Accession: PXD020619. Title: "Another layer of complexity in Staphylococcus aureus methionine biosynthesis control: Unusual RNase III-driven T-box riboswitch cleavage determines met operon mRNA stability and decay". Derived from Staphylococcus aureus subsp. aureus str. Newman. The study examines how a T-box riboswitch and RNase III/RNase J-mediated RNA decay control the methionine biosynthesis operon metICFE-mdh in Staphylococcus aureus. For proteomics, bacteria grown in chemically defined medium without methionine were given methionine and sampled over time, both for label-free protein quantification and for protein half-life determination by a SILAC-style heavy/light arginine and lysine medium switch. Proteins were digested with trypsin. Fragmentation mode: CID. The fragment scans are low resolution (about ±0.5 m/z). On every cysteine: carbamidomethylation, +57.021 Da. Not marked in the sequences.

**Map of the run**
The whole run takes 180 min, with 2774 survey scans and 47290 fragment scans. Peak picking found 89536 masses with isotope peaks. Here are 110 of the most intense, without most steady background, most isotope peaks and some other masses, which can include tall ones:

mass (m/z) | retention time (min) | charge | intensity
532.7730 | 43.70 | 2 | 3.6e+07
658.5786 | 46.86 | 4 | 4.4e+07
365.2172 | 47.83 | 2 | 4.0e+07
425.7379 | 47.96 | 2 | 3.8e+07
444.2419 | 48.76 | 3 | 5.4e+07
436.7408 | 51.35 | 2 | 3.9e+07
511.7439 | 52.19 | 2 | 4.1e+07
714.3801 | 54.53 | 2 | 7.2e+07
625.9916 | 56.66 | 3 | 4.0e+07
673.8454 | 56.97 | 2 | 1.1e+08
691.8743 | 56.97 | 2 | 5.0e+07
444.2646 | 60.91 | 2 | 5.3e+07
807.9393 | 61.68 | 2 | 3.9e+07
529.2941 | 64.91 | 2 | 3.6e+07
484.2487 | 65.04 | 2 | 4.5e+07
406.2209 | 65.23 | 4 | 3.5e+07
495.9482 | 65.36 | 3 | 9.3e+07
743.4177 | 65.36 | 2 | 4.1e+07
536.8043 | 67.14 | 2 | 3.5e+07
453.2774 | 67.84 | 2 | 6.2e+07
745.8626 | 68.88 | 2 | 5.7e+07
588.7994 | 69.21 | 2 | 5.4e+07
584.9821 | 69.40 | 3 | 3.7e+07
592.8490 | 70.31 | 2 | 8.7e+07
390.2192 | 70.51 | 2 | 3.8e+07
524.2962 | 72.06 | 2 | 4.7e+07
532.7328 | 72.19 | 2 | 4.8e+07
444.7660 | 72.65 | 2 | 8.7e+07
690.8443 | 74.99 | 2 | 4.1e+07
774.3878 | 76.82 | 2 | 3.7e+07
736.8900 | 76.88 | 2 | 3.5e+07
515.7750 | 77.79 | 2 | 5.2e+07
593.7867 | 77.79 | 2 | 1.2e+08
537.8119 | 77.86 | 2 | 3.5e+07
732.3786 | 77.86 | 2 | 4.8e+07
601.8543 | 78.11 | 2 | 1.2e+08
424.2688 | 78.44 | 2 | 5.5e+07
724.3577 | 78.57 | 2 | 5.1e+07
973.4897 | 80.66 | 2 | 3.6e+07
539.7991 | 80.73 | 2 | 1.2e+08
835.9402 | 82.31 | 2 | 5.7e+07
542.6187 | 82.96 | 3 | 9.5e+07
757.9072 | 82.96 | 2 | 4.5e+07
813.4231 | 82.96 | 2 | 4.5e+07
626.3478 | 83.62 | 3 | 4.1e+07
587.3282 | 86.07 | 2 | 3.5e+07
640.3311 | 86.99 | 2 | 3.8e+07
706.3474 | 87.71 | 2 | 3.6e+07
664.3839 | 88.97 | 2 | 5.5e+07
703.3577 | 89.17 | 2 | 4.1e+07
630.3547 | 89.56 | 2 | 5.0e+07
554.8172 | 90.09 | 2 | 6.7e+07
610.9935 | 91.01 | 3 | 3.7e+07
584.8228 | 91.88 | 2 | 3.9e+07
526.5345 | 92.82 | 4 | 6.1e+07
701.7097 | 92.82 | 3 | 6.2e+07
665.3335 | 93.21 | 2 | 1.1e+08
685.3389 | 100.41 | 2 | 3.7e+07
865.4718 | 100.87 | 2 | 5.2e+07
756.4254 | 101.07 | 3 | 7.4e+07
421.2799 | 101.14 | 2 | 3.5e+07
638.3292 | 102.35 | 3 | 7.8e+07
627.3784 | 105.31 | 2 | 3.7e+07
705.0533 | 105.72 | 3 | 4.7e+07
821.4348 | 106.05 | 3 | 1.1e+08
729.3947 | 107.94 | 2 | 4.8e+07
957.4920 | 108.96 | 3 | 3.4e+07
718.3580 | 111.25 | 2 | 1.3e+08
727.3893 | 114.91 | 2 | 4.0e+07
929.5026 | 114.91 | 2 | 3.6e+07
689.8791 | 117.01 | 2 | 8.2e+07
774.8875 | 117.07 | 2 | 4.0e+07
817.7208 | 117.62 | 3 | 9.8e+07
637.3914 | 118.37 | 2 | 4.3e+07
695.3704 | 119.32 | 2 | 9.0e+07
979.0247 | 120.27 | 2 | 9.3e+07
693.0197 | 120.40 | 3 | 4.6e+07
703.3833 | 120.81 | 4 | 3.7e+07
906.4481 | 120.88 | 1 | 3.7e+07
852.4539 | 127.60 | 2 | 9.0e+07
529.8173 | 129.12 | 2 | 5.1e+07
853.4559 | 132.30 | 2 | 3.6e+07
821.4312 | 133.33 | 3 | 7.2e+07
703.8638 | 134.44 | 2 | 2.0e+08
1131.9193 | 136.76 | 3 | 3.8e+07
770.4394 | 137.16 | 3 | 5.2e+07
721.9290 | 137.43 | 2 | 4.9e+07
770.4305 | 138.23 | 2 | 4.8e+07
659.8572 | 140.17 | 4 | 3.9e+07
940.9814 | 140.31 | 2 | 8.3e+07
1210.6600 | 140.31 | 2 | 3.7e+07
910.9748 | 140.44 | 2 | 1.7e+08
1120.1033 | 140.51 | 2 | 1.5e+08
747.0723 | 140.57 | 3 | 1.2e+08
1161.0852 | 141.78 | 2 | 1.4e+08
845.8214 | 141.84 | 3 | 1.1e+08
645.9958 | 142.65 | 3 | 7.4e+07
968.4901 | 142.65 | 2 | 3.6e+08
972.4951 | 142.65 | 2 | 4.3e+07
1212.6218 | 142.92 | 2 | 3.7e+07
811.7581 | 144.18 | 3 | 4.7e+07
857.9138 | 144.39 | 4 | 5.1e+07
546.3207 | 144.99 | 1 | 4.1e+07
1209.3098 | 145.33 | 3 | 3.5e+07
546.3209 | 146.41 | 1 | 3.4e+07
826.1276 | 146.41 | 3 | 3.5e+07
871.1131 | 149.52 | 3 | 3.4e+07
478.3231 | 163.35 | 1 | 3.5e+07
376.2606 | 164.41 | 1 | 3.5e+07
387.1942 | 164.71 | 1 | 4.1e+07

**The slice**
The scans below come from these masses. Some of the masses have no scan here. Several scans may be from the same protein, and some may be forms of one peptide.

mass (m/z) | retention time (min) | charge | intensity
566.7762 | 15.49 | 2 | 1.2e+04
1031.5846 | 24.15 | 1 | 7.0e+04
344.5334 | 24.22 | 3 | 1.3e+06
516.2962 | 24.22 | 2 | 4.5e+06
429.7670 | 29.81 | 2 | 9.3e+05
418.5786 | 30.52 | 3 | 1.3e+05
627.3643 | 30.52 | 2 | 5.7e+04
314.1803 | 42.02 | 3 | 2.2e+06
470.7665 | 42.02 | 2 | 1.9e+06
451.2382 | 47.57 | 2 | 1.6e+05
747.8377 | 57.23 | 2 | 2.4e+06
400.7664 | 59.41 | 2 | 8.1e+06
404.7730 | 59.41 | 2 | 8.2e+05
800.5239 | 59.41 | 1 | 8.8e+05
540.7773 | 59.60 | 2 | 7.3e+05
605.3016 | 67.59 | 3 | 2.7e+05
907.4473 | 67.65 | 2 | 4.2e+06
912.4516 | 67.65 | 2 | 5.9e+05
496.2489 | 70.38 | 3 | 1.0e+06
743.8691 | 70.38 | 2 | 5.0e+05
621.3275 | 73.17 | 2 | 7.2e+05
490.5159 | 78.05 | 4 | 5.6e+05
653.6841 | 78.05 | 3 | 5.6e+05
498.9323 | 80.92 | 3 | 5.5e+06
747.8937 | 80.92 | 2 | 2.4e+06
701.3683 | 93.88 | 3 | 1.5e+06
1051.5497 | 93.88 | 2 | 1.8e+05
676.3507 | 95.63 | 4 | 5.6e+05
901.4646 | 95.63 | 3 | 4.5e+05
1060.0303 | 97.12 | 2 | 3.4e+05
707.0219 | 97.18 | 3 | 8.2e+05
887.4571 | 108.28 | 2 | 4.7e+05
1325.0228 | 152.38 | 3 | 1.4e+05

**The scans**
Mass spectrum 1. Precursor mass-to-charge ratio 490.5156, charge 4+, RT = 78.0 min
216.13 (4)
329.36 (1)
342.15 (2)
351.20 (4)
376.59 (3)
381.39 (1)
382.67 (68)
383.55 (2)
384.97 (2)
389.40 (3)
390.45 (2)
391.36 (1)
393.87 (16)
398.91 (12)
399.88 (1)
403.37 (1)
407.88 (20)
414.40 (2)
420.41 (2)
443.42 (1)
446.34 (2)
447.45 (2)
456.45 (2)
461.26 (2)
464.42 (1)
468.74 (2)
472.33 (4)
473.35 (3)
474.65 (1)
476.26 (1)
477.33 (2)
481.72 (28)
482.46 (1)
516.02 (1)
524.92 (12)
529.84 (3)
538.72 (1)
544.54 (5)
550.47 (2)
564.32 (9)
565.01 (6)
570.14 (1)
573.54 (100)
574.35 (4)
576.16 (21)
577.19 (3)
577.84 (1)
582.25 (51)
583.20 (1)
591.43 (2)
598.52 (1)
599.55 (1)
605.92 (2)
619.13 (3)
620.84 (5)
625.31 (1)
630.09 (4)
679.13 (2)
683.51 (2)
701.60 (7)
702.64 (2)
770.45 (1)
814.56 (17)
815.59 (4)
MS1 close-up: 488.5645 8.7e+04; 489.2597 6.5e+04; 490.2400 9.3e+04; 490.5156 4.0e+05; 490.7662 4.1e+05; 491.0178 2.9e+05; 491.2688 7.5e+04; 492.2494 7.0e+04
Fragment matches: 389.40 is y3+ +TLR, 481.72 is y8++, 524.92 is y9++ +S, 382.67 is y10+++ +P, 630.09 is y11++ +L, 582.25 is y15+++, 216.13 is b2+ +SQ, 701.60 is b6+, 576.16 is y15-H2O+++, 398.91 is b7-H2O++ or y7-H2O++, 407.88 is b7++ or y7++, 564.32 is b10-H2O++ or y10-H2O++, 573.54 is y10++ or b10++, 814.56 is y7+ or b7+, 702.64 is b6+ iso1
Matches:
- SQLRTDLPSFRPGDTLR (prob. 0.99)

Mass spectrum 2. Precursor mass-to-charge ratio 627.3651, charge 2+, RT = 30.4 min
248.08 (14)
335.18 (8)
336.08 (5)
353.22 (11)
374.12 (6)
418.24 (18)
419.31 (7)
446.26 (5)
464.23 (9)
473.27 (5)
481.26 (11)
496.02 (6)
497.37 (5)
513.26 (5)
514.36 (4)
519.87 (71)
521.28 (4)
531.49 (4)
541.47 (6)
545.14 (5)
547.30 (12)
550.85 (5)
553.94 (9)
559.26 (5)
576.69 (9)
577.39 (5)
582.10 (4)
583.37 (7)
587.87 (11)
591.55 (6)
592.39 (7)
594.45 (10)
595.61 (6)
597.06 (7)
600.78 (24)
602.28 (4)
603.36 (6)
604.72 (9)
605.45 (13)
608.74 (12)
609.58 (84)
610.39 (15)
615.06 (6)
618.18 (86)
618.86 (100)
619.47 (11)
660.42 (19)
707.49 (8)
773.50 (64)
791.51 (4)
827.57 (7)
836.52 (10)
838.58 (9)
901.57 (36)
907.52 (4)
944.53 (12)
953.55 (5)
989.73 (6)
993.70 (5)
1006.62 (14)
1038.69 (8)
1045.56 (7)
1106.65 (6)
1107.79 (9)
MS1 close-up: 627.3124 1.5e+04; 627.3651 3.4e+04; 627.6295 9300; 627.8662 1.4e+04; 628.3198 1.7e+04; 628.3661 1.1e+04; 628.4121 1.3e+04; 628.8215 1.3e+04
Fragment matches: 248.08 is y2+ +TK, 418.24 is y4+ +AV, 547.30 is y5+ +E, 660.42 is y6+ +I, 773.50 is y7+ +L, 901.57 is y8+ +K, 1038.69 is y9+ +H, 519.87 is y9++, 353.22 is b3+ +TNH, 481.26 is b4+ +K, 594.45 is b5+ +L, 707.49 is b6+ +I, 836.52 is b7+ +E, 907.52 is b8+ +A, 1006.62 is b9+ +V, 1107.79 is b10+ +T, 335.18 is b3-H2O+, 464.23 is b4-NH3+, 618.18 is p-H2O++
Matches:
- TNHKLIEAVTK (prob. 0.99)

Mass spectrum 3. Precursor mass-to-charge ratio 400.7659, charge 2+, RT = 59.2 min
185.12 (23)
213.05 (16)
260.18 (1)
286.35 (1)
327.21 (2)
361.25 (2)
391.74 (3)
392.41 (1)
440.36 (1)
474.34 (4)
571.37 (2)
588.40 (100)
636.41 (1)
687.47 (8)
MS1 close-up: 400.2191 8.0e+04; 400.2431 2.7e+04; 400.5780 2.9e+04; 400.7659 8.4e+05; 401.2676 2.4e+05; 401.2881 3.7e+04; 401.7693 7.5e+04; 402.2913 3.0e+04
Fragment matches: 260.18 is y2+ +IK, 361.25 is y3+ +T, 474.34 is y4+ +I, 588.40 is y5+ +N, 687.47 is y6+ +V, 213.05 is b2+ +LV, 327.21 is b3+ +N, 440.36 is b4+ +I, 571.37 is y5-NH3+, 636.41 is b6-H2O+, 185.12 is a2+, 391.74 is p-H2O++
Matches:
- LVNITIK (prob. 0.99)

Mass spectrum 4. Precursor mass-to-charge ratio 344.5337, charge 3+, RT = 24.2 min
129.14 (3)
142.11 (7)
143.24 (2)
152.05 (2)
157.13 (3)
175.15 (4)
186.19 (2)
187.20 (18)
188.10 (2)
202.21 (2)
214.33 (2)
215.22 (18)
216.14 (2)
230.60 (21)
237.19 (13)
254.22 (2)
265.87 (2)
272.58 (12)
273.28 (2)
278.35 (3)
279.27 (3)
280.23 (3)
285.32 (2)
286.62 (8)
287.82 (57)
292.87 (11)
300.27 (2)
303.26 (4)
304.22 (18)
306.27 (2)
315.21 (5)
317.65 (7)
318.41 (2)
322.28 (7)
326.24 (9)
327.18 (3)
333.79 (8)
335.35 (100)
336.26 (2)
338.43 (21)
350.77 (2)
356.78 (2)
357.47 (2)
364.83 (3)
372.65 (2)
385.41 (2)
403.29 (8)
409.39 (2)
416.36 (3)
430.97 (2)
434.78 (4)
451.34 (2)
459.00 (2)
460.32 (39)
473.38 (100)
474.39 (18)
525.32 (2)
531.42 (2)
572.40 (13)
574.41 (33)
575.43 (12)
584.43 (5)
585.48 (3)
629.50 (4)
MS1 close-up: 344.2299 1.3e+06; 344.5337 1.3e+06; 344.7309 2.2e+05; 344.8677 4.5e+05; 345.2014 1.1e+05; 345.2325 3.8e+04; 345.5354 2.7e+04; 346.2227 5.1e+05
Fragment matches: 175.15 is y1+ +R, 304.22 is y2+ +E, 403.29 is y3+ +V, 460.32 is y4+ +G, 230.60 is y4++, 280.23 is y5++ +V, 416.36 is b4+, 473.38 is b5+ +G, 237.19 is b5++, 572.40 is b6+ +V, 629.50 is b7+ +G, 315.21 is b7++, 364.83 is b8++ +V, 157.13 is y1-H2O+, 214.33 is a2+, 474.39 is b5+ iso1
Matches:
- KISSGVGVER (prob. 0.99)

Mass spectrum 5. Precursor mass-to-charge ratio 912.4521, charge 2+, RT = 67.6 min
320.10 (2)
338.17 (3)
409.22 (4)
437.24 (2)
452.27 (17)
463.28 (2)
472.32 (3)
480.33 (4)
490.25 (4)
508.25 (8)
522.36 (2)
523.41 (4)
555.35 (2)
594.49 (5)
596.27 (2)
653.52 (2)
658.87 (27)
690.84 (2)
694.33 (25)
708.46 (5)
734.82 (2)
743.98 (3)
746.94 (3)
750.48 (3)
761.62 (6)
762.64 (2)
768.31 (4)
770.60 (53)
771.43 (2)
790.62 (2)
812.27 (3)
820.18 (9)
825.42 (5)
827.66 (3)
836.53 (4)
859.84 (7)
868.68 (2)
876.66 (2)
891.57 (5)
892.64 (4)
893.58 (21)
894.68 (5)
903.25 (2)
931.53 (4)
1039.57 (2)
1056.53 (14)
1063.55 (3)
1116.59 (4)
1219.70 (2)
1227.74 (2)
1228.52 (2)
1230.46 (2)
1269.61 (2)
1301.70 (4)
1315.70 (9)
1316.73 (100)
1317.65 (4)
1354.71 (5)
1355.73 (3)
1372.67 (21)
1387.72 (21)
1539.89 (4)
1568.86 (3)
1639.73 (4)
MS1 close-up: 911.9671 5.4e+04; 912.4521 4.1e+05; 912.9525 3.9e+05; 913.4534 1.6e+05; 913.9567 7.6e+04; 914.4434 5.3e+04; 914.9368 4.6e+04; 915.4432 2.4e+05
Fragment matches: 452.27 is y4+, 523.41 is y5+ +A, 594.49 is y6+ +A, 708.46 is y7+ +N, 836.53 is y8+ +Q, 893.58 is y9+ +G, 1056.53 is y10+ +Y, 1219.70 is y11+ +Y, 1316.73 is y12+ +P, 658.87 is y12++, 1387.72 is y13+ +A, 694.33 is y13++, 743.98 is y14++ +V, 825.42 is y15++ +Y, 338.17 is b3+ +SSY, 437.24 is b4+ +V, 508.25 is b5+ +A, 768.31 is b7+ +PY, 931.53 is b8+ +Y, 1116.59 is b10+ +GQ, 1301.70 is b12+ +NA, 1372.67 is b13+ +A, 1568.86 is b15+ +PV, 1639.73 is b16+ +A, 1039.57 is y10-NH3+, 320.10 is b3-H2O+, 490.25 is b5-H2O+, 750.48 is b7-H2O+, 1354.71 is b13-H2O+, 409.22 is a4+, 480.33 is a5+, 894.68 is y9+ iso1, 1317.65 is y12+ iso1
Matches:
- SSYVAPYYGQNAAPVAR[Label:13C(6)15N(4)] (prob. 0.99)

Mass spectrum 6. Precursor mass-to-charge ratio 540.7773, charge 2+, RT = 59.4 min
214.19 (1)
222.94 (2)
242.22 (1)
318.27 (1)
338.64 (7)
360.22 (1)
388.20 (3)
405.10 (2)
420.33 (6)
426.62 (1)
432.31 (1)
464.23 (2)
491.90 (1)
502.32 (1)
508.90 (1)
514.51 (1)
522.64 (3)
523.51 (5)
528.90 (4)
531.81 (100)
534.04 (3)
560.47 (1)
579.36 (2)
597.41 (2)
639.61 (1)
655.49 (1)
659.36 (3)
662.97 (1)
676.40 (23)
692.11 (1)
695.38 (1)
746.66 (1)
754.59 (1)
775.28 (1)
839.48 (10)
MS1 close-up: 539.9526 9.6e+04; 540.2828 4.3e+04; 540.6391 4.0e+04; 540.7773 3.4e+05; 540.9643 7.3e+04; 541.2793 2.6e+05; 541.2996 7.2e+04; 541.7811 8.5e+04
Fragment matches: 676.40 is y6+, 338.64 is y6++, 839.48 is y7+ +Y, 420.33 is y7++, 659.36 is y6-NH3+, 388.20 is b3-NH3+, 531.81 is p-H2O++
Matches:
- QIYPFNGNK (prob. 0.99)

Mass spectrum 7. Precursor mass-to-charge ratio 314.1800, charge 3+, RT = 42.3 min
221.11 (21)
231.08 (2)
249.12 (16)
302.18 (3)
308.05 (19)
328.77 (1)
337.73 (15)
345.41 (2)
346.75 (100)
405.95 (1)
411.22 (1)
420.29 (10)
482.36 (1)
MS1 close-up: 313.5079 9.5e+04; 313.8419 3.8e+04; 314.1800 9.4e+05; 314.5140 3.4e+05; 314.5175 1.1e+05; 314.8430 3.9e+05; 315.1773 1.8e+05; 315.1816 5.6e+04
Fragment matches: 482.36 is y4+, 346.75 is y6++ +PL, 420.29 is y7++ +F, 249.12 is b2+ +TF, 337.73 is y6-H2O++, 221.11 is a2+ or b4-H2O++
Matches:
- TFPLHTPK (prob. 0.99)

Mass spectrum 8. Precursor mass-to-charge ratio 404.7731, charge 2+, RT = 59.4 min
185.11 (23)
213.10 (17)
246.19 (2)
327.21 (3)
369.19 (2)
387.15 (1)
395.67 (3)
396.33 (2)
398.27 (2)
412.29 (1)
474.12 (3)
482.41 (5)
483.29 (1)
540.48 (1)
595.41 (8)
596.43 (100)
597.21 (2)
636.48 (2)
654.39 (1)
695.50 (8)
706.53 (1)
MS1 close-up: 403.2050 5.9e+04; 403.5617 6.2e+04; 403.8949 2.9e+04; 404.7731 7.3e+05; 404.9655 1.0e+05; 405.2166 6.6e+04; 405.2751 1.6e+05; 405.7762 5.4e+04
Relative to scan 3, this peptide measures about 8.01 Da heavier. Shared peaks include scan 3's b2+ and b3+. Shifted by that mass: that scan's y3+ to 369.19, y4+ to 482.41, y5+ to 596.43, y6+ to 695.50.
Fragment matches: 369.19 is y3+ +TIK[Label:13C(6)15N(2)], 482.41 is y4+ +I, 596.43 is y5+ +N, 695.50 is y6+ +V, 213.10 is b2+ +LV, 327.21 is b3+ +N, 654.39 is b6+ +ITI, 185.11 is a2+, 395.67 is p-H2O++, 483.29 is y4+ iso1
Matches:
- LVNITIK[Label:13C(6)15N(2)] (prob. 0.99)

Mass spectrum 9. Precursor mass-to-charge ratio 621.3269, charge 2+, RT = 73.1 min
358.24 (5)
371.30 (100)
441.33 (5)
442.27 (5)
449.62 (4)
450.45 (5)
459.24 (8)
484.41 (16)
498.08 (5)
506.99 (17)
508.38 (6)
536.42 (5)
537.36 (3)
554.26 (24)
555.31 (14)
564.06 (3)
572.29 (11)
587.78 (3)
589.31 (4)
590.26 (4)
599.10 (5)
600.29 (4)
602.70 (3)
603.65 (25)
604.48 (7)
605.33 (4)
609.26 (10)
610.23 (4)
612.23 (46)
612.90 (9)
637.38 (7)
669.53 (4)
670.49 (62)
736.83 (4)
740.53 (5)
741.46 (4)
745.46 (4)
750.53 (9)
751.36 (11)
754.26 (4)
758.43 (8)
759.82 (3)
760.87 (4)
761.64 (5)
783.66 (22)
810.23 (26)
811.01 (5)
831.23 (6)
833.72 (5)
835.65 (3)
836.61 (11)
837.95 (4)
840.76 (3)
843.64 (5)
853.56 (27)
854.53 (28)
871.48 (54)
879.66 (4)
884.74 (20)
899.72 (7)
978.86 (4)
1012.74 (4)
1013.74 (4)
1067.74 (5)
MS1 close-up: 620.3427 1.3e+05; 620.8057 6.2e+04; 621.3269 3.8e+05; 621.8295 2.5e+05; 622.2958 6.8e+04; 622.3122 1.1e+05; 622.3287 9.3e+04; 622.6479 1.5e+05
Fragment matches: 371.30 is y3+ +PVR, 484.41 is y4+ +I, 670.49 is y6+ +DA, 783.66 is y7+ +I, 884.74 is y8+ +T, 1012.74 is y9+ +Q, 506.99 is y9++, 358.24 is b3+ +DNQ, 459.24 is b4+ +T, 572.29 is b5+ +I, 758.43 is b7+ +DA, 871.48 is b8+ +I, 1067.74 is b10+ +PV, 441.33 is b4-H2O+, 554.26 is b5-H2O+, 853.56 is b8-H2O+, 854.53 is b8-NH3+, 612.23 is p-H2O++
Matches:
- DNQTIDAIPVR (prob. 0.99)

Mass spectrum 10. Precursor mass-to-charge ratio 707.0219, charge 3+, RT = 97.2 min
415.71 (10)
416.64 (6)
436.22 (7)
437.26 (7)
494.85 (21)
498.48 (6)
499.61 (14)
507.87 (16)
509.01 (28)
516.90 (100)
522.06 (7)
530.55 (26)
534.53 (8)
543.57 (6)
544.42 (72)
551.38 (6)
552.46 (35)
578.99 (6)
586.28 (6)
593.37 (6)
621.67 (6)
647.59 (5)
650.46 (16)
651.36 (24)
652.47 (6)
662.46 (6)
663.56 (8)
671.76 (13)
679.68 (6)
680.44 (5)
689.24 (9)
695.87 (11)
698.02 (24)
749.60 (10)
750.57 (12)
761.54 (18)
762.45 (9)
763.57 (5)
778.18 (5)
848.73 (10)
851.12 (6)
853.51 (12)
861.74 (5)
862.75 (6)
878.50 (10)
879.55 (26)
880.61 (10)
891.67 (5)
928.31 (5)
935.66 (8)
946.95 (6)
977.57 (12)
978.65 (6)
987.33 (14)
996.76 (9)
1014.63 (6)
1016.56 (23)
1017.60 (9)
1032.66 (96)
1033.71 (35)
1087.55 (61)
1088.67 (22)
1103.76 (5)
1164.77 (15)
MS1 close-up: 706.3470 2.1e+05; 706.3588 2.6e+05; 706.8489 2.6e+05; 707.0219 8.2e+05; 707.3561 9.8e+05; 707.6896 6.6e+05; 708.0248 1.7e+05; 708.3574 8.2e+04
Fragment matches: 761.54 is y7+, 935.66 is y9+ +SS, 1032.66 is y10+ +P, 516.90 is y10++, 1103.76 is y11+ +A, 552.46 is y11++, 662.46 is y13++ +GY, 853.51 is b7+, 1016.56 is b8+ +Y, 509.01 is b8++, 1087.55 is b9+ +A, 544.42 is b9++, 987.33 is b18++, 1014.63 is y10-H2O+, 507.87 is y10-H2O++, 650.46 is b5-NH3+, 762.45 is y7+ iso1, 1017.60 is b8+ iso1, 1033.71 is y10+ iso1, 1088.67 is b9+ iso1
Matches:
- AREYFEGYAPSSPSFALVK (prob. 0.99)

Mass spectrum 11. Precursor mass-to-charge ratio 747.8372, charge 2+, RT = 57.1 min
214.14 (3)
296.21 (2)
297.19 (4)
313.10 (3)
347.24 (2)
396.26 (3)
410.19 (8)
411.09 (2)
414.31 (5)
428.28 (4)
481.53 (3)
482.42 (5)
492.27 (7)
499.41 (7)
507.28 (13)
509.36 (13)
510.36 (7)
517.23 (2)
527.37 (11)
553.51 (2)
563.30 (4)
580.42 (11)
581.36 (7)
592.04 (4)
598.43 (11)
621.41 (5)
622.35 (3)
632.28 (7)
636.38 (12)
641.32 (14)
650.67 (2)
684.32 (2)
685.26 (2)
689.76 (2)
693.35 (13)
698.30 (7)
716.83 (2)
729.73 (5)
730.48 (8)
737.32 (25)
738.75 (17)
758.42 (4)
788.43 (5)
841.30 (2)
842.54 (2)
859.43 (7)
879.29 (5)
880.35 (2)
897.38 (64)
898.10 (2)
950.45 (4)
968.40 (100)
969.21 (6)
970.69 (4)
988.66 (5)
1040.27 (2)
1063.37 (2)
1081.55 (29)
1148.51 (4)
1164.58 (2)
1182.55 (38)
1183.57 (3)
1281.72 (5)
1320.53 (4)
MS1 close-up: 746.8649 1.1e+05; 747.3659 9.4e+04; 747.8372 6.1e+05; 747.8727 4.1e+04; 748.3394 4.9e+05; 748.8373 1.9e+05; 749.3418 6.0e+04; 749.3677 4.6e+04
Fragment matches: 347.24 is y3+ +GDR, 507.28 is y4+ +C, 636.38 is y5+ +E, 737.32 is y6+ +T, 897.38 is y7+ +C, 968.40 is y8+ +A, 1081.55 is y9+ +L, 1182.55 is y10+ +T, 1281.72 is y11+ +V, 641.32 is y11++, 214.14 is b2+ +VN, 313.10 is b3+ +V, 414.31 is b4+ +T, 527.37 is b5+ +L, 598.43 is b6+ +A, 758.42 is b7+ +C, 859.43 is b8+ +T, 988.66 is b9+ +E, 1148.51 is b10+ +C, 1320.53 is b12+ +GD, 879.29 is y7-H2O+, 950.45 is y8-H2O+, 1164.58 is y10-H2O+, 296.21 is b3-NH3+, 396.26 is b4-H2O+, 509.36 is b5-H2O+, 580.42 is b6-H2O+, 842.54 is b8-NH3+, 499.41 is a5+, 730.48 is a7+, 738.75 is p-H2O++, 969.21 is y8+ iso1, 1183.57 is y10+ iso1
Matches:
- VNVTLACTECGDR (prob. 0.99)

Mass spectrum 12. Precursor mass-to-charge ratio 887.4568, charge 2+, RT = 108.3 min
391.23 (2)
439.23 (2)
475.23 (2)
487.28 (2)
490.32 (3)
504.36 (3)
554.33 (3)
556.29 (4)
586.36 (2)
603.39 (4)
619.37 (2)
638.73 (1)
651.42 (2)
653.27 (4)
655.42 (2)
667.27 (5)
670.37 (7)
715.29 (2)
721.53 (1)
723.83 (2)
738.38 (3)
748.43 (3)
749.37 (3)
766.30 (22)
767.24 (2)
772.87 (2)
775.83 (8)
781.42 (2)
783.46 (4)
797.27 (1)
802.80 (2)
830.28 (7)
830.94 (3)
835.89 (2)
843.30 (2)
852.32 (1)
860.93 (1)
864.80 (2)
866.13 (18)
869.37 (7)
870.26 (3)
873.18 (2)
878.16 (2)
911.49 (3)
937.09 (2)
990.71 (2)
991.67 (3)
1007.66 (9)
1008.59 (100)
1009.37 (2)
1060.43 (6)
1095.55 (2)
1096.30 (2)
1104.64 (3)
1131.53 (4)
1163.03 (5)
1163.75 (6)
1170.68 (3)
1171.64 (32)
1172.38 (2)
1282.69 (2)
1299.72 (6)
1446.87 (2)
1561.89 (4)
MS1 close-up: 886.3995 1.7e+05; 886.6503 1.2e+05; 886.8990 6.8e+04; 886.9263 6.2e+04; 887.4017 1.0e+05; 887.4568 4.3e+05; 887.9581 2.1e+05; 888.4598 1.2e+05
Fragment matches: 556.29 is y4+, 670.37 is y5+ +N, 783.46 is y6+ +L, 911.49 is y7+ +Q, 1008.59 is y8+ +P, 1171.64 is y9+ +Y, 1299.72 is y10+ +Q, 1446.87 is y11+ +F, 830.94 is y13++ +VD, 603.39 is b5+, 766.30 is b6+ +Y, 1104.64 is b9+ +PQL, 653.27 is y5-NH3+, 586.36 is b5-NH3+, 748.43 is b6-H2O+, 749.37 is b6-NH3+, 738.38 is a6+, 767.24 is b6+ iso1
Matches:
- IVDFQYPQLNEIER[Label:13C(6)15N(4)] (prob. 0.99)

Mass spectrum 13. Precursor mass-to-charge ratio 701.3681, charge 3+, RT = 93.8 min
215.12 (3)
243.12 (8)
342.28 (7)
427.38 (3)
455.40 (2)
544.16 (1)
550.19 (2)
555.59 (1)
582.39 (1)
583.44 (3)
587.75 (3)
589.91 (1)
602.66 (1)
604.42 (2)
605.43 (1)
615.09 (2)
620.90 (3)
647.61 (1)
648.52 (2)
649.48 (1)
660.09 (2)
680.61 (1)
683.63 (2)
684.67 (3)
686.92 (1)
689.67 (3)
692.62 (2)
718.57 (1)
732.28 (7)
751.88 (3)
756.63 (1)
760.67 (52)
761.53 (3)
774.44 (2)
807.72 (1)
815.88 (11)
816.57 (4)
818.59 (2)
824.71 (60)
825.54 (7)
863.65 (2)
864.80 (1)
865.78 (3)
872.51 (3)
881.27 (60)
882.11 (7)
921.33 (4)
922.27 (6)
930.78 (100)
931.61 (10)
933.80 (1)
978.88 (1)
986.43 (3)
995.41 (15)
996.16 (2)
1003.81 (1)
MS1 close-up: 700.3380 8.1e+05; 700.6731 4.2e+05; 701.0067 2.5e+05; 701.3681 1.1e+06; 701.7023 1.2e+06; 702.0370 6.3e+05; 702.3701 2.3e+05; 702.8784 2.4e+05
Fragment matches: 604.42 is y5+, 818.59 is y7+ +TI, 760.67 is y14++, 824.71 is y15++ +Q, 881.27 is y16++ +I, 930.78 is y17++ +V, 995.41 is y18++ +E, 243.12 is b2+ +IE, 583.44 is b5+ +VIQ, 215.12 is a2+, 427.38 is a4+, 605.43 is y5+ iso1
Matches:
- IEVIQGGSDRNDTIMNIVK (prob. 0.99)

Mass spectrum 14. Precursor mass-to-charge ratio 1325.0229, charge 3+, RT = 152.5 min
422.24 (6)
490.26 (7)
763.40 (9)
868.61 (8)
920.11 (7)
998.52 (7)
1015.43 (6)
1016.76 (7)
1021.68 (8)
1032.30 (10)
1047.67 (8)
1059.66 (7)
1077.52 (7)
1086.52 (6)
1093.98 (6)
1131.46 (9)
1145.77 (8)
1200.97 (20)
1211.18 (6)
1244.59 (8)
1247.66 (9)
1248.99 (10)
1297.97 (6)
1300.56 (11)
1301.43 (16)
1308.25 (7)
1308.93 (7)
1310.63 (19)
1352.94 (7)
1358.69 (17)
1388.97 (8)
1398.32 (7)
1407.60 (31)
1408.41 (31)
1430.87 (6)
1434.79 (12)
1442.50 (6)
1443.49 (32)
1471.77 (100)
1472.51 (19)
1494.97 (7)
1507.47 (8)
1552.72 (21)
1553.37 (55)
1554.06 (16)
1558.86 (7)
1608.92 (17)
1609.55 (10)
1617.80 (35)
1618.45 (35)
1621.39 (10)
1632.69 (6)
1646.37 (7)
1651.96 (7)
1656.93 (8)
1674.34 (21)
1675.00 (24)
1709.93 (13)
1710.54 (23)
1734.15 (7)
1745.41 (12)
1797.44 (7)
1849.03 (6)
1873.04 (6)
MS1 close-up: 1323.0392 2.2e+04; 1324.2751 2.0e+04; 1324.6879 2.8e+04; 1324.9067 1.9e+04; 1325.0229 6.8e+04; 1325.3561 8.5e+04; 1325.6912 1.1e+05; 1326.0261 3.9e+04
Fragment matches: 1558.86 is y14+, 1300.56 is y24++, 1407.60 is y26++ +VD, 1471.77 is y28++ +GA, 1552.72 is y29++ +Y, 1617.80 is y30++ +E, 1674.34 is y31++ +L, 1032.30 is b9+, 1398.32 is y26-H2O++, 1015.43 is b9-NH3+, 1472.51 is b28-H2O++
Matches:
- ENIQAALEYGAVDTVIDAIDTIVTSKDN[Deamidated]QTIDAIPVR (prob. 0.35)
- ENIQAALEYGAVDTVIDAIDTIVTSKDNQ[Deamidated]TIDAIPVR (prob. 0.15)
These differ only in where the modification sits.

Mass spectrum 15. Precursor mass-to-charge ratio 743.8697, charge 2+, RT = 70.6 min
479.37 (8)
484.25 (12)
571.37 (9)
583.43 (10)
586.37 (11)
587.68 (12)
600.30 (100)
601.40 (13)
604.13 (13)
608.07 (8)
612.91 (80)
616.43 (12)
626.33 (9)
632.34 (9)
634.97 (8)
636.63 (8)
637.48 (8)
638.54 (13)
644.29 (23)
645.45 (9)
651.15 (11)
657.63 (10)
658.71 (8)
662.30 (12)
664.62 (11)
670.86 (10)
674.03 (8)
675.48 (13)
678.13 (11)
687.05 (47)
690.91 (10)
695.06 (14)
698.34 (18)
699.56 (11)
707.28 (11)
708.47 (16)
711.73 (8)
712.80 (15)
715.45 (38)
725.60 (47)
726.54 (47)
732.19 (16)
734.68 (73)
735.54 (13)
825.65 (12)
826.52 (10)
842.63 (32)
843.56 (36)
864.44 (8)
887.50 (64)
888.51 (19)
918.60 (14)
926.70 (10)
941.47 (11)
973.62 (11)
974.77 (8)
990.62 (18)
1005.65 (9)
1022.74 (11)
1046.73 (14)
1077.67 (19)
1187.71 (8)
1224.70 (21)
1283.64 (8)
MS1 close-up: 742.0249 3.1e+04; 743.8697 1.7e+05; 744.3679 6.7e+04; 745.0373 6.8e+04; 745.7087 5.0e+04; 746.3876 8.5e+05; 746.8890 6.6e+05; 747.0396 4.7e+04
Fragment matches: 600.30 is y6+, 715.45 is y7+ +D, 843.56 is y8+ +K, 990.62 is y9+ +F, 1077.67 is y10+ +S, 1224.70 is y11+ +F, 612.91 is y11++, 644.29 is b5+, 887.50 is b7+ +KD, 1283.64 is b11+, 583.43 is y6-NH3+, 479.37 is b4-H2O+, 626.33 is b5-H2O+, 616.43 is a5+, 734.68 is p-H2O++, 601.40 is y6+ iso1, 645.45 is b5+ iso1, 888.51 is b7+ iso1
Matches:
- YVFSFKDPNANGK (prob. 0.99)

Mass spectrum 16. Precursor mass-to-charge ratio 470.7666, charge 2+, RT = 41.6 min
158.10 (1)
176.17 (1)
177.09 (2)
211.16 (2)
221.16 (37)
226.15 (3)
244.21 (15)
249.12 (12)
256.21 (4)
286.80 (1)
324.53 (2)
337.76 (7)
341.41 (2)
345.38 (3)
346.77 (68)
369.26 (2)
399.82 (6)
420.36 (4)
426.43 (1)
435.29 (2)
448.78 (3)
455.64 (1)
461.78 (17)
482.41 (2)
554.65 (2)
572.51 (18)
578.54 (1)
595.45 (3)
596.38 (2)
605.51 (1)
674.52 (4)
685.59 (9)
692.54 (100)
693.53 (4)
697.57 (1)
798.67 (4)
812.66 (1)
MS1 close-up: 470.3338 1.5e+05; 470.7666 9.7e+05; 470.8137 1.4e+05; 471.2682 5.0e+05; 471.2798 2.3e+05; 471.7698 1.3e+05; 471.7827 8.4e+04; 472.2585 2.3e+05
The same neutral mass as scan 7, at another charge. The peaks in common include scan 7's b2+, y4+, y6++ and y7++.
Fragment matches: 244.21 is y2+ +PK, 345.38 is y3+ +T, 482.41 is y4+ +H, 595.45 is y5+ +L, 692.54 is y6+ +P, 346.77 is y6++, 420.36 is y7++ +F, 249.12 is b2+ +TF, 596.38 is b5+ +PLH, 226.15 is y2-H2O+, 674.52 is y6-H2O+, 337.76 is y6-H2O++, 221.16 is a2+, 461.78 is p-H2O++, 693.53 is y6+ iso1
Matches:
- TFPLHTPK (prob. 0.99)

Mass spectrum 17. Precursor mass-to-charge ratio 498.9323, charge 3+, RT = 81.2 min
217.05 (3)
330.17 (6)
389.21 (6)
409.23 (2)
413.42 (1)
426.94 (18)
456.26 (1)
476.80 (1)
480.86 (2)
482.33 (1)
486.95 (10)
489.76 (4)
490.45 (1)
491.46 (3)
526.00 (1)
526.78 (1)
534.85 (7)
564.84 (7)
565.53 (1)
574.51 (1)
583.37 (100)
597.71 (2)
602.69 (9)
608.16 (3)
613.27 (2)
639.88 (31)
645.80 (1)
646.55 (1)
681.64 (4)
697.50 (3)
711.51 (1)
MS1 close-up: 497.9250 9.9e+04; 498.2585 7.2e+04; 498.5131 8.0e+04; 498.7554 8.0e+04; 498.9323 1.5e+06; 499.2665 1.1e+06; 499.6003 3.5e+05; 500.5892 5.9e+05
Fragment matches: 534.85 is y9++, 583.37 is y10++ +P, 639.88 is y11++ +L, 697.50 is y12++ +D, 217.05 is b2+ +TD, 330.17 is b3+ +L, 426.94 is y11+++ or b4+
Matches:
- TDLPSFR[Label:13C(6)15N(4)]PGDTLR[Label:13C(6)15N(4)] (prob. 0.90)

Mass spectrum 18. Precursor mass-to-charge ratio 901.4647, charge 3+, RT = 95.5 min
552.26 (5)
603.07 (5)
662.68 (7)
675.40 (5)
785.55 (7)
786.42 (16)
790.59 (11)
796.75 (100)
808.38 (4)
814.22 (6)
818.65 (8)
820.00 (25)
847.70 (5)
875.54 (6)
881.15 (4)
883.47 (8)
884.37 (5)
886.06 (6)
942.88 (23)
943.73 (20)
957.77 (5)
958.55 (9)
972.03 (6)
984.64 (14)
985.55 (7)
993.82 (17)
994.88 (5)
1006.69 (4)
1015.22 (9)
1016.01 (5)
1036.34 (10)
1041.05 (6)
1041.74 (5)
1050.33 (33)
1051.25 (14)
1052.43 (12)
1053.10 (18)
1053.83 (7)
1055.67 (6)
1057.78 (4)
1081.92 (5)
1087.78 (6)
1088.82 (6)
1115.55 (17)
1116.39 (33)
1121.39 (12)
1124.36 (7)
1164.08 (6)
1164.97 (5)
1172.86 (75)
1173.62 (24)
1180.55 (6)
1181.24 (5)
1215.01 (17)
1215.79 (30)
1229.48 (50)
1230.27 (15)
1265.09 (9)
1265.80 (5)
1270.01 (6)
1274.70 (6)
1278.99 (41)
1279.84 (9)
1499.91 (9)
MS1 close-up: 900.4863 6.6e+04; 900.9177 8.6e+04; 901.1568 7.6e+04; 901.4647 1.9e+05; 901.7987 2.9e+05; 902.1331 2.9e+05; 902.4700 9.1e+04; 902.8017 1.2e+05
Fragment matches: 818.65 is y7+, 881.15 is y16++, 796.75 is y21+++, 1055.67 is b9+, 1499.91 is b14+, 942.88 is b17++ +RND, 993.82 is b18++ +T, 1050.33 is b19++ +I, 1115.55 is b20++ +M, 1172.86 is b21++ +N, 1229.48 is b22++ +I, 1278.99 is b23++ +V, 984.64 is b18-H2O++
Matches:
- ISDERIEVIQGGSDRNDTIMNIVK (prob. 0.99)

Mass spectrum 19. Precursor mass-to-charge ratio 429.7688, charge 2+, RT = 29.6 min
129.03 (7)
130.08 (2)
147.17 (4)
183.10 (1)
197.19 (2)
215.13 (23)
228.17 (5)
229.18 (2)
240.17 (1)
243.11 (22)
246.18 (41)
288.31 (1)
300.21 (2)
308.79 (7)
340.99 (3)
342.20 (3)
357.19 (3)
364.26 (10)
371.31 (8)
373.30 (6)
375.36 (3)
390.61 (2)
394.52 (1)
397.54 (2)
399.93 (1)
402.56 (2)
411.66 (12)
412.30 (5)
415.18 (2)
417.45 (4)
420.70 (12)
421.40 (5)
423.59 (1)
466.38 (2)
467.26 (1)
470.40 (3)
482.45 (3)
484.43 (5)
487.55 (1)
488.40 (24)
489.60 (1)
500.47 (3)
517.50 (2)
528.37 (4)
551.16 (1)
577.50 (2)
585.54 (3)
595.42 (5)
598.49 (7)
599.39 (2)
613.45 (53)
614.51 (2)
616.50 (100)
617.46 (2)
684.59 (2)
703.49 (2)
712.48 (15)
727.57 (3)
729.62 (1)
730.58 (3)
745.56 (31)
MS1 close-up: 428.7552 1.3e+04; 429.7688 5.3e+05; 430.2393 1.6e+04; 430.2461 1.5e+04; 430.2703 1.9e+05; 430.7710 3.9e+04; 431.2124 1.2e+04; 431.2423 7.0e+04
Fragment matches: 147.17 is y1+ +K, 246.18 is y2+ +V, 375.36 is y3+ +E, 488.40 is y4+ +I, 616.50 is y5+ +K, 308.79 is y5++, 745.56 is y6+ +E, 373.30 is y6++, 243.11 is b2+ +IE, 371.31 is b3+ +K, 484.43 is b4+ +I, 613.45 is b5+ +E, 712.48 is b6+ +V, 228.17 is y2-H2O+, 470.40 is y4-H2O+, 598.49 is y5-H2O+, 727.57 is y6-H2O+, 364.26 is y6-H2O++, 595.42 is b5-H2O+, 215.13 is a2+, 420.70 is p-H2O++, 489.60 is y4+ iso1, 599.39 is y5-H2O+ iso1, 614.51 is b5+ iso1, 617.46 is y5+ iso1
Matches:
- IEKIEVK (prob. 0.99)

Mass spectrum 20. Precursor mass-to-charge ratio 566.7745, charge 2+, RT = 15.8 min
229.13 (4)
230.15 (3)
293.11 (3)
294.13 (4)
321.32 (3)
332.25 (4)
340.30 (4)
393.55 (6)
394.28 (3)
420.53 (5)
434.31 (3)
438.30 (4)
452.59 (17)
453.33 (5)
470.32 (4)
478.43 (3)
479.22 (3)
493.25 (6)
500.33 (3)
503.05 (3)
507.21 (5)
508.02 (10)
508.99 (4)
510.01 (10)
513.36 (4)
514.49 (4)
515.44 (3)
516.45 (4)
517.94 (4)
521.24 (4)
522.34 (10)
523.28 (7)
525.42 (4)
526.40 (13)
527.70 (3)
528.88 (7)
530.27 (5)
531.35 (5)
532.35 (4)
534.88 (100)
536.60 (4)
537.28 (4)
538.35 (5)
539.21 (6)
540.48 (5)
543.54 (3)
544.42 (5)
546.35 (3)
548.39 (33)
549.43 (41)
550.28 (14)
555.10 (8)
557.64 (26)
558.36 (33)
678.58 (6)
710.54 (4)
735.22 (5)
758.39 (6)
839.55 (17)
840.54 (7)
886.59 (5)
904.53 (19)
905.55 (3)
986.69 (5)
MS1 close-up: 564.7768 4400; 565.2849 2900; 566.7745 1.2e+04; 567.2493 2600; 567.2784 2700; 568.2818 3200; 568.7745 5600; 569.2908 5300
Fragment matches: 522.34 is y4+, 678.58 is y5+ +R, 904.53 is y7+ +PE, 510.01 is y8++ +N, 229.13 is b2+ +NN, 710.54 is b6+, 839.55 is b7+ +E, 986.69 is b8+ +M[Oxidation], 886.59 is y7-H2O+, 438.30 is b4-NH3+, 557.64 is p-H2O++, 840.54 is b7+ iso1, 905.55 is y7+ iso1
Matches:
- NNPERVEM[Oxidation]K (prob. 0.99)

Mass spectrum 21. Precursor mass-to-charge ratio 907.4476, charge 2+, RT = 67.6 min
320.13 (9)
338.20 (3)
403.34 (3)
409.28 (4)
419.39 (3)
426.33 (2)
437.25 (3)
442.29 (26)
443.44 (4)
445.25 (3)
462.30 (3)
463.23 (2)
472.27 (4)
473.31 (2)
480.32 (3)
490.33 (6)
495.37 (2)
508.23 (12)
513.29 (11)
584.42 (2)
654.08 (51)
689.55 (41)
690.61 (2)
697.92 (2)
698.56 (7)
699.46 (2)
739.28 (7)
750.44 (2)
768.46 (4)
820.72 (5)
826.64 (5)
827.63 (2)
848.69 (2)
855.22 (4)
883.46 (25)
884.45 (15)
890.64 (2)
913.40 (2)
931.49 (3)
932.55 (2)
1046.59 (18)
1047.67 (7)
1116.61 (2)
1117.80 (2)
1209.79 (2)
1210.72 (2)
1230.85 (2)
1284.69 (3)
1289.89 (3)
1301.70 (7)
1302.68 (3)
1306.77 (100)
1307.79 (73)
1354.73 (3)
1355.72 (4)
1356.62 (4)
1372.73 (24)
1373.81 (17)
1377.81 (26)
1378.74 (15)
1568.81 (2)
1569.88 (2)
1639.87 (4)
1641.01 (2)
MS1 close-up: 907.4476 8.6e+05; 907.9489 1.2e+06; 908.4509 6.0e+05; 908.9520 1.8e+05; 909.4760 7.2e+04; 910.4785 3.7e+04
Against scan 5, the neutral mass is about 10.01 Da lighter. Recurring here: scan 5's b4+, b5+, b7+, b8+, b10+, b12+, b13+ and b15+. Shifted by that mass: scan 5's y4+ to 442.29, y5+ to 513.29, y6+ to 584.42, y7+ to 698.56, y8+ to 826.64.
Fragment matches: 442.29 is y4+, 513.29 is y5+ +A, 584.42 is y6+ +A, 698.56 is y7+ +N, 826.64 is y8+ +Q, 883.46 is y9+ +G, 1046.59 is y10+ +Y, 1209.79 is y11+ +Y, 1306.77 is y12+ +P, 654.08 is y12++, 1377.81 is y13+ +A, 689.55 is y13++, 739.28 is y14++ +V, 820.72 is y15++ +Y, 338.20 is b3+ +SSY, 437.25 is b4+ +V, 508.23 is b5+ +A, 768.46 is b7+ +PY, 931.49 is b8+ +Y, 1116.61 is b10+ +GQ, 1301.70 is b12+ +NA, 1372.73 is b13+ +A, 1568.81 is b15+ +PV, 495.37 is y5-H2O+, 320.13 is b3-H2O+, 419.39 is b4-H2O+, 490.33 is b5-H2O+, 750.44 is b7-H2O+, 1284.69 is b12-NH3+, 1354.73 is b13-H2O+, 1355.72 is b13-NH3+, 409.28 is a4+, 480.32 is a5+, 443.44 is y4+ iso1, 699.46 is y7+ iso1, 827.63 is y8+ iso1, 884.45 is y9+ iso1, 932.55 is b8+ iso1, 1047.67 is y10+ iso1, 1210.72 is y11+ iso1, 1302.68 is b12+ iso1, 1307.79 is y12+ iso1, 1356.62 is b13-NH3+ iso1, 1373.81 is b13+ iso1, 1378.74 is y13+ iso1, 1569.88 is b15+ iso1
Matches:
- SSYVAPYYGQNAAPVAR (prob. 0.99)

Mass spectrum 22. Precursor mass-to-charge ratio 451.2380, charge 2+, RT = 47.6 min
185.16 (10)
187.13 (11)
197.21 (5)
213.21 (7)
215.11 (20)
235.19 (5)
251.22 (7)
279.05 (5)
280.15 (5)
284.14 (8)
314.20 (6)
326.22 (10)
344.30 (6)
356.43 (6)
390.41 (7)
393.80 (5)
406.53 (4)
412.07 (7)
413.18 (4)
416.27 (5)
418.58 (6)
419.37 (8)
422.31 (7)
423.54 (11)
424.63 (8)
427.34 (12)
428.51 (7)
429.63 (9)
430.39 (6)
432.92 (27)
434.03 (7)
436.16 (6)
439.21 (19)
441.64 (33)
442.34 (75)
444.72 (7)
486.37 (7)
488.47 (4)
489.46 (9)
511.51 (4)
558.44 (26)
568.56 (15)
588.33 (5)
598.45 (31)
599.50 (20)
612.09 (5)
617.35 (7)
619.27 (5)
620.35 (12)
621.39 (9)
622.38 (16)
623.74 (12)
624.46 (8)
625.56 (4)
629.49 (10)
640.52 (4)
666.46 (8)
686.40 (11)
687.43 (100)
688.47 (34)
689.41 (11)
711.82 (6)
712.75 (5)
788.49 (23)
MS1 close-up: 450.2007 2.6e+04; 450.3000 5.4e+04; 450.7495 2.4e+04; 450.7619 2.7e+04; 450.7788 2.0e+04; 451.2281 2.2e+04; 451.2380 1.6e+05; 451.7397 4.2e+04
Fragment matches: 185.16 is y1+ +R[Label:13C(6)15N(4)], 314.20 is y2+ +E, 427.34 is y3+ +I, 558.44 is y4+ +M, 687.43 is y5+ +E, 788.49 is y6+ +T, 215.11 is b2+ +IT, 344.30 is b3+ +E, 588.33 is b5+ +MI, 197.21 is b2-H2O+, 326.22 is b3-H2O+, 187.13 is a2+, 442.34 is p-H2O++, 688.47 is y5+ iso1
Matches:
- ITEMIER[Label:13C(6)15N(4)] (prob. 0.99)

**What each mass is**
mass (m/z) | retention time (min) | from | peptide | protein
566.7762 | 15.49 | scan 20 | NNPERVEM[Oxidation]K | rpmG3
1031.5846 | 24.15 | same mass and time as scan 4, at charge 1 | KISSGVGVER | rplS
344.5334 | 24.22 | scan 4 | KISSGVGVER | rplS
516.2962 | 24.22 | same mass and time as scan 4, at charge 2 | KISSGVGVER | rplS
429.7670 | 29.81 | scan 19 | IEKIEVK | rplS
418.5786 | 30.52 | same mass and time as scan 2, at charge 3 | TNHKLIEAVTK | rplS
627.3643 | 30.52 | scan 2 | TNHKLIEAVTK | rplS
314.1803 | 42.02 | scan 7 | TFPLHTPK | rplS
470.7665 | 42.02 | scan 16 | TFPLHTPK | rplS
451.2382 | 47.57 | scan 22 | ITEMIER[Label:13C(6)15N(4)] | SAV1514
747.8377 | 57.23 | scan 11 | VNVTLACTECGDR | rpmG3 (or a close relative)
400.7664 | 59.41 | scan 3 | LVNITIK | Uncharacterized protein (W8U6A7)
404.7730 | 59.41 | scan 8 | LVNITIK[Label:13C(6)15N(2)] | Uncharacterized protein (W8U6A7)
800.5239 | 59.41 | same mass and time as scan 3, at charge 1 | LVNITIK | Uncharacterized protein (W8U6A7)
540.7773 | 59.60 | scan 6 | QIYPFNGNK | Uncharacterized protein (A0A0H3KA57)
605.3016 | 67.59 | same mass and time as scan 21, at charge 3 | SSYVAPYYGQNAAPVAR | Uncharacterized protein (A0A0H3KA57)
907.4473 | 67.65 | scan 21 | SSYVAPYYGQNAAPVAR | Uncharacterized protein (A0A0H3KA57)
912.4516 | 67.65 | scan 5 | SSYVAPYYGQNAAPVAR[Label:13C(6)15N(4)] | Uncharacterized protein (A0A0H3KA57)
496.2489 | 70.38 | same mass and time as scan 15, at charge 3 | YVFSFKDPNANGK | Uncharacterized protein (A0A0H3KA57)
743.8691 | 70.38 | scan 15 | YVFSFKDPNANGK | Uncharacterized protein (A0A0H3KA57)
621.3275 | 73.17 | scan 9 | DNQTIDAIPVR | tarI1
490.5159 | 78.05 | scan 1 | SQLRTDLPSFRPGDTLR | rplS
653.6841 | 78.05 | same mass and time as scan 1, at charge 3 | SQLRTDLPSFRPGDTLR | rplS
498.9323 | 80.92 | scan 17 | TDLPSFR[Label:13C(6)15N(4)]PGDTLR[Label:13C(6)15N(4)] | rplS
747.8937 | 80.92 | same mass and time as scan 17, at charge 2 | TDLPSFR[Label:13C(6)15N(4)]PGDTLR[Label:13C(6)15N(4)] | rplS
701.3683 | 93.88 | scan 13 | IEVIQGGSDRNDTIMNIVK | tarI1
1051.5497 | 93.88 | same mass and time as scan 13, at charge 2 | IEVIQGGSDRNDTIMNIVK | tarI1
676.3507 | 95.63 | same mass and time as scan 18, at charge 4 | ISDERIEVIQGGSDRNDTIMNIVK | tarI1
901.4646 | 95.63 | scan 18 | ISDERIEVIQGGSDRNDTIMNIVK | tarI1
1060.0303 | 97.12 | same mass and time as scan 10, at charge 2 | AREYFEGYAPSSPSFALVK | SAV1514
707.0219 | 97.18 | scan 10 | AREYFEGYAPSSPSFALVK | SAV1514
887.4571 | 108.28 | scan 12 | IVDFQYPQLNEIER[Label:13C(6)15N(4)] | perR
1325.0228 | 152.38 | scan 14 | ENIQAALEYGAVDTVIDAIDTIVTSKDN[Deamidated]QTIDAIPVR (only a guess) | tarI1, if the peptide is right

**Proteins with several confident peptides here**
- Scans 1, 2, 4, 7, 16, 17 and 19: 6 peptides of Large ribosomal subunit protein bL19 (rplS, A6QGE1). These scans cover residues 2-29 and 65-89 of its 116 residues.
- Scans 5, 6, 15 and 21: 3 peptides of Uncharacterized protein (NWMN_2270, A0A0H3KA57). These scans cover residues 106-131 and 176-188 of its 209 residues.
- Scans 9, 13 and 18: 3 peptides of Ribitol-5-phosphate cytidylyltransferase 1 (tarI1, Q99WW8). These scans cover residues 70-93 and 150-160 of its 238 residues. Scan 14 may belong here too.
- Scans 10 and 22: 2 peptides of Bacilliredoxin SAV1514 (SAV1514, Q99TX9). These scans cover residues 91-109 and 113-119 of its 145 residues.
- Scans 11 and 20: 2 peptides of Large ribosomal subunit protein bL33C (rpmG3, A6QH94). These scans cover residues 3-15 and 25-33 of its 49 residues. 1 of the peptides could also come from a close relative.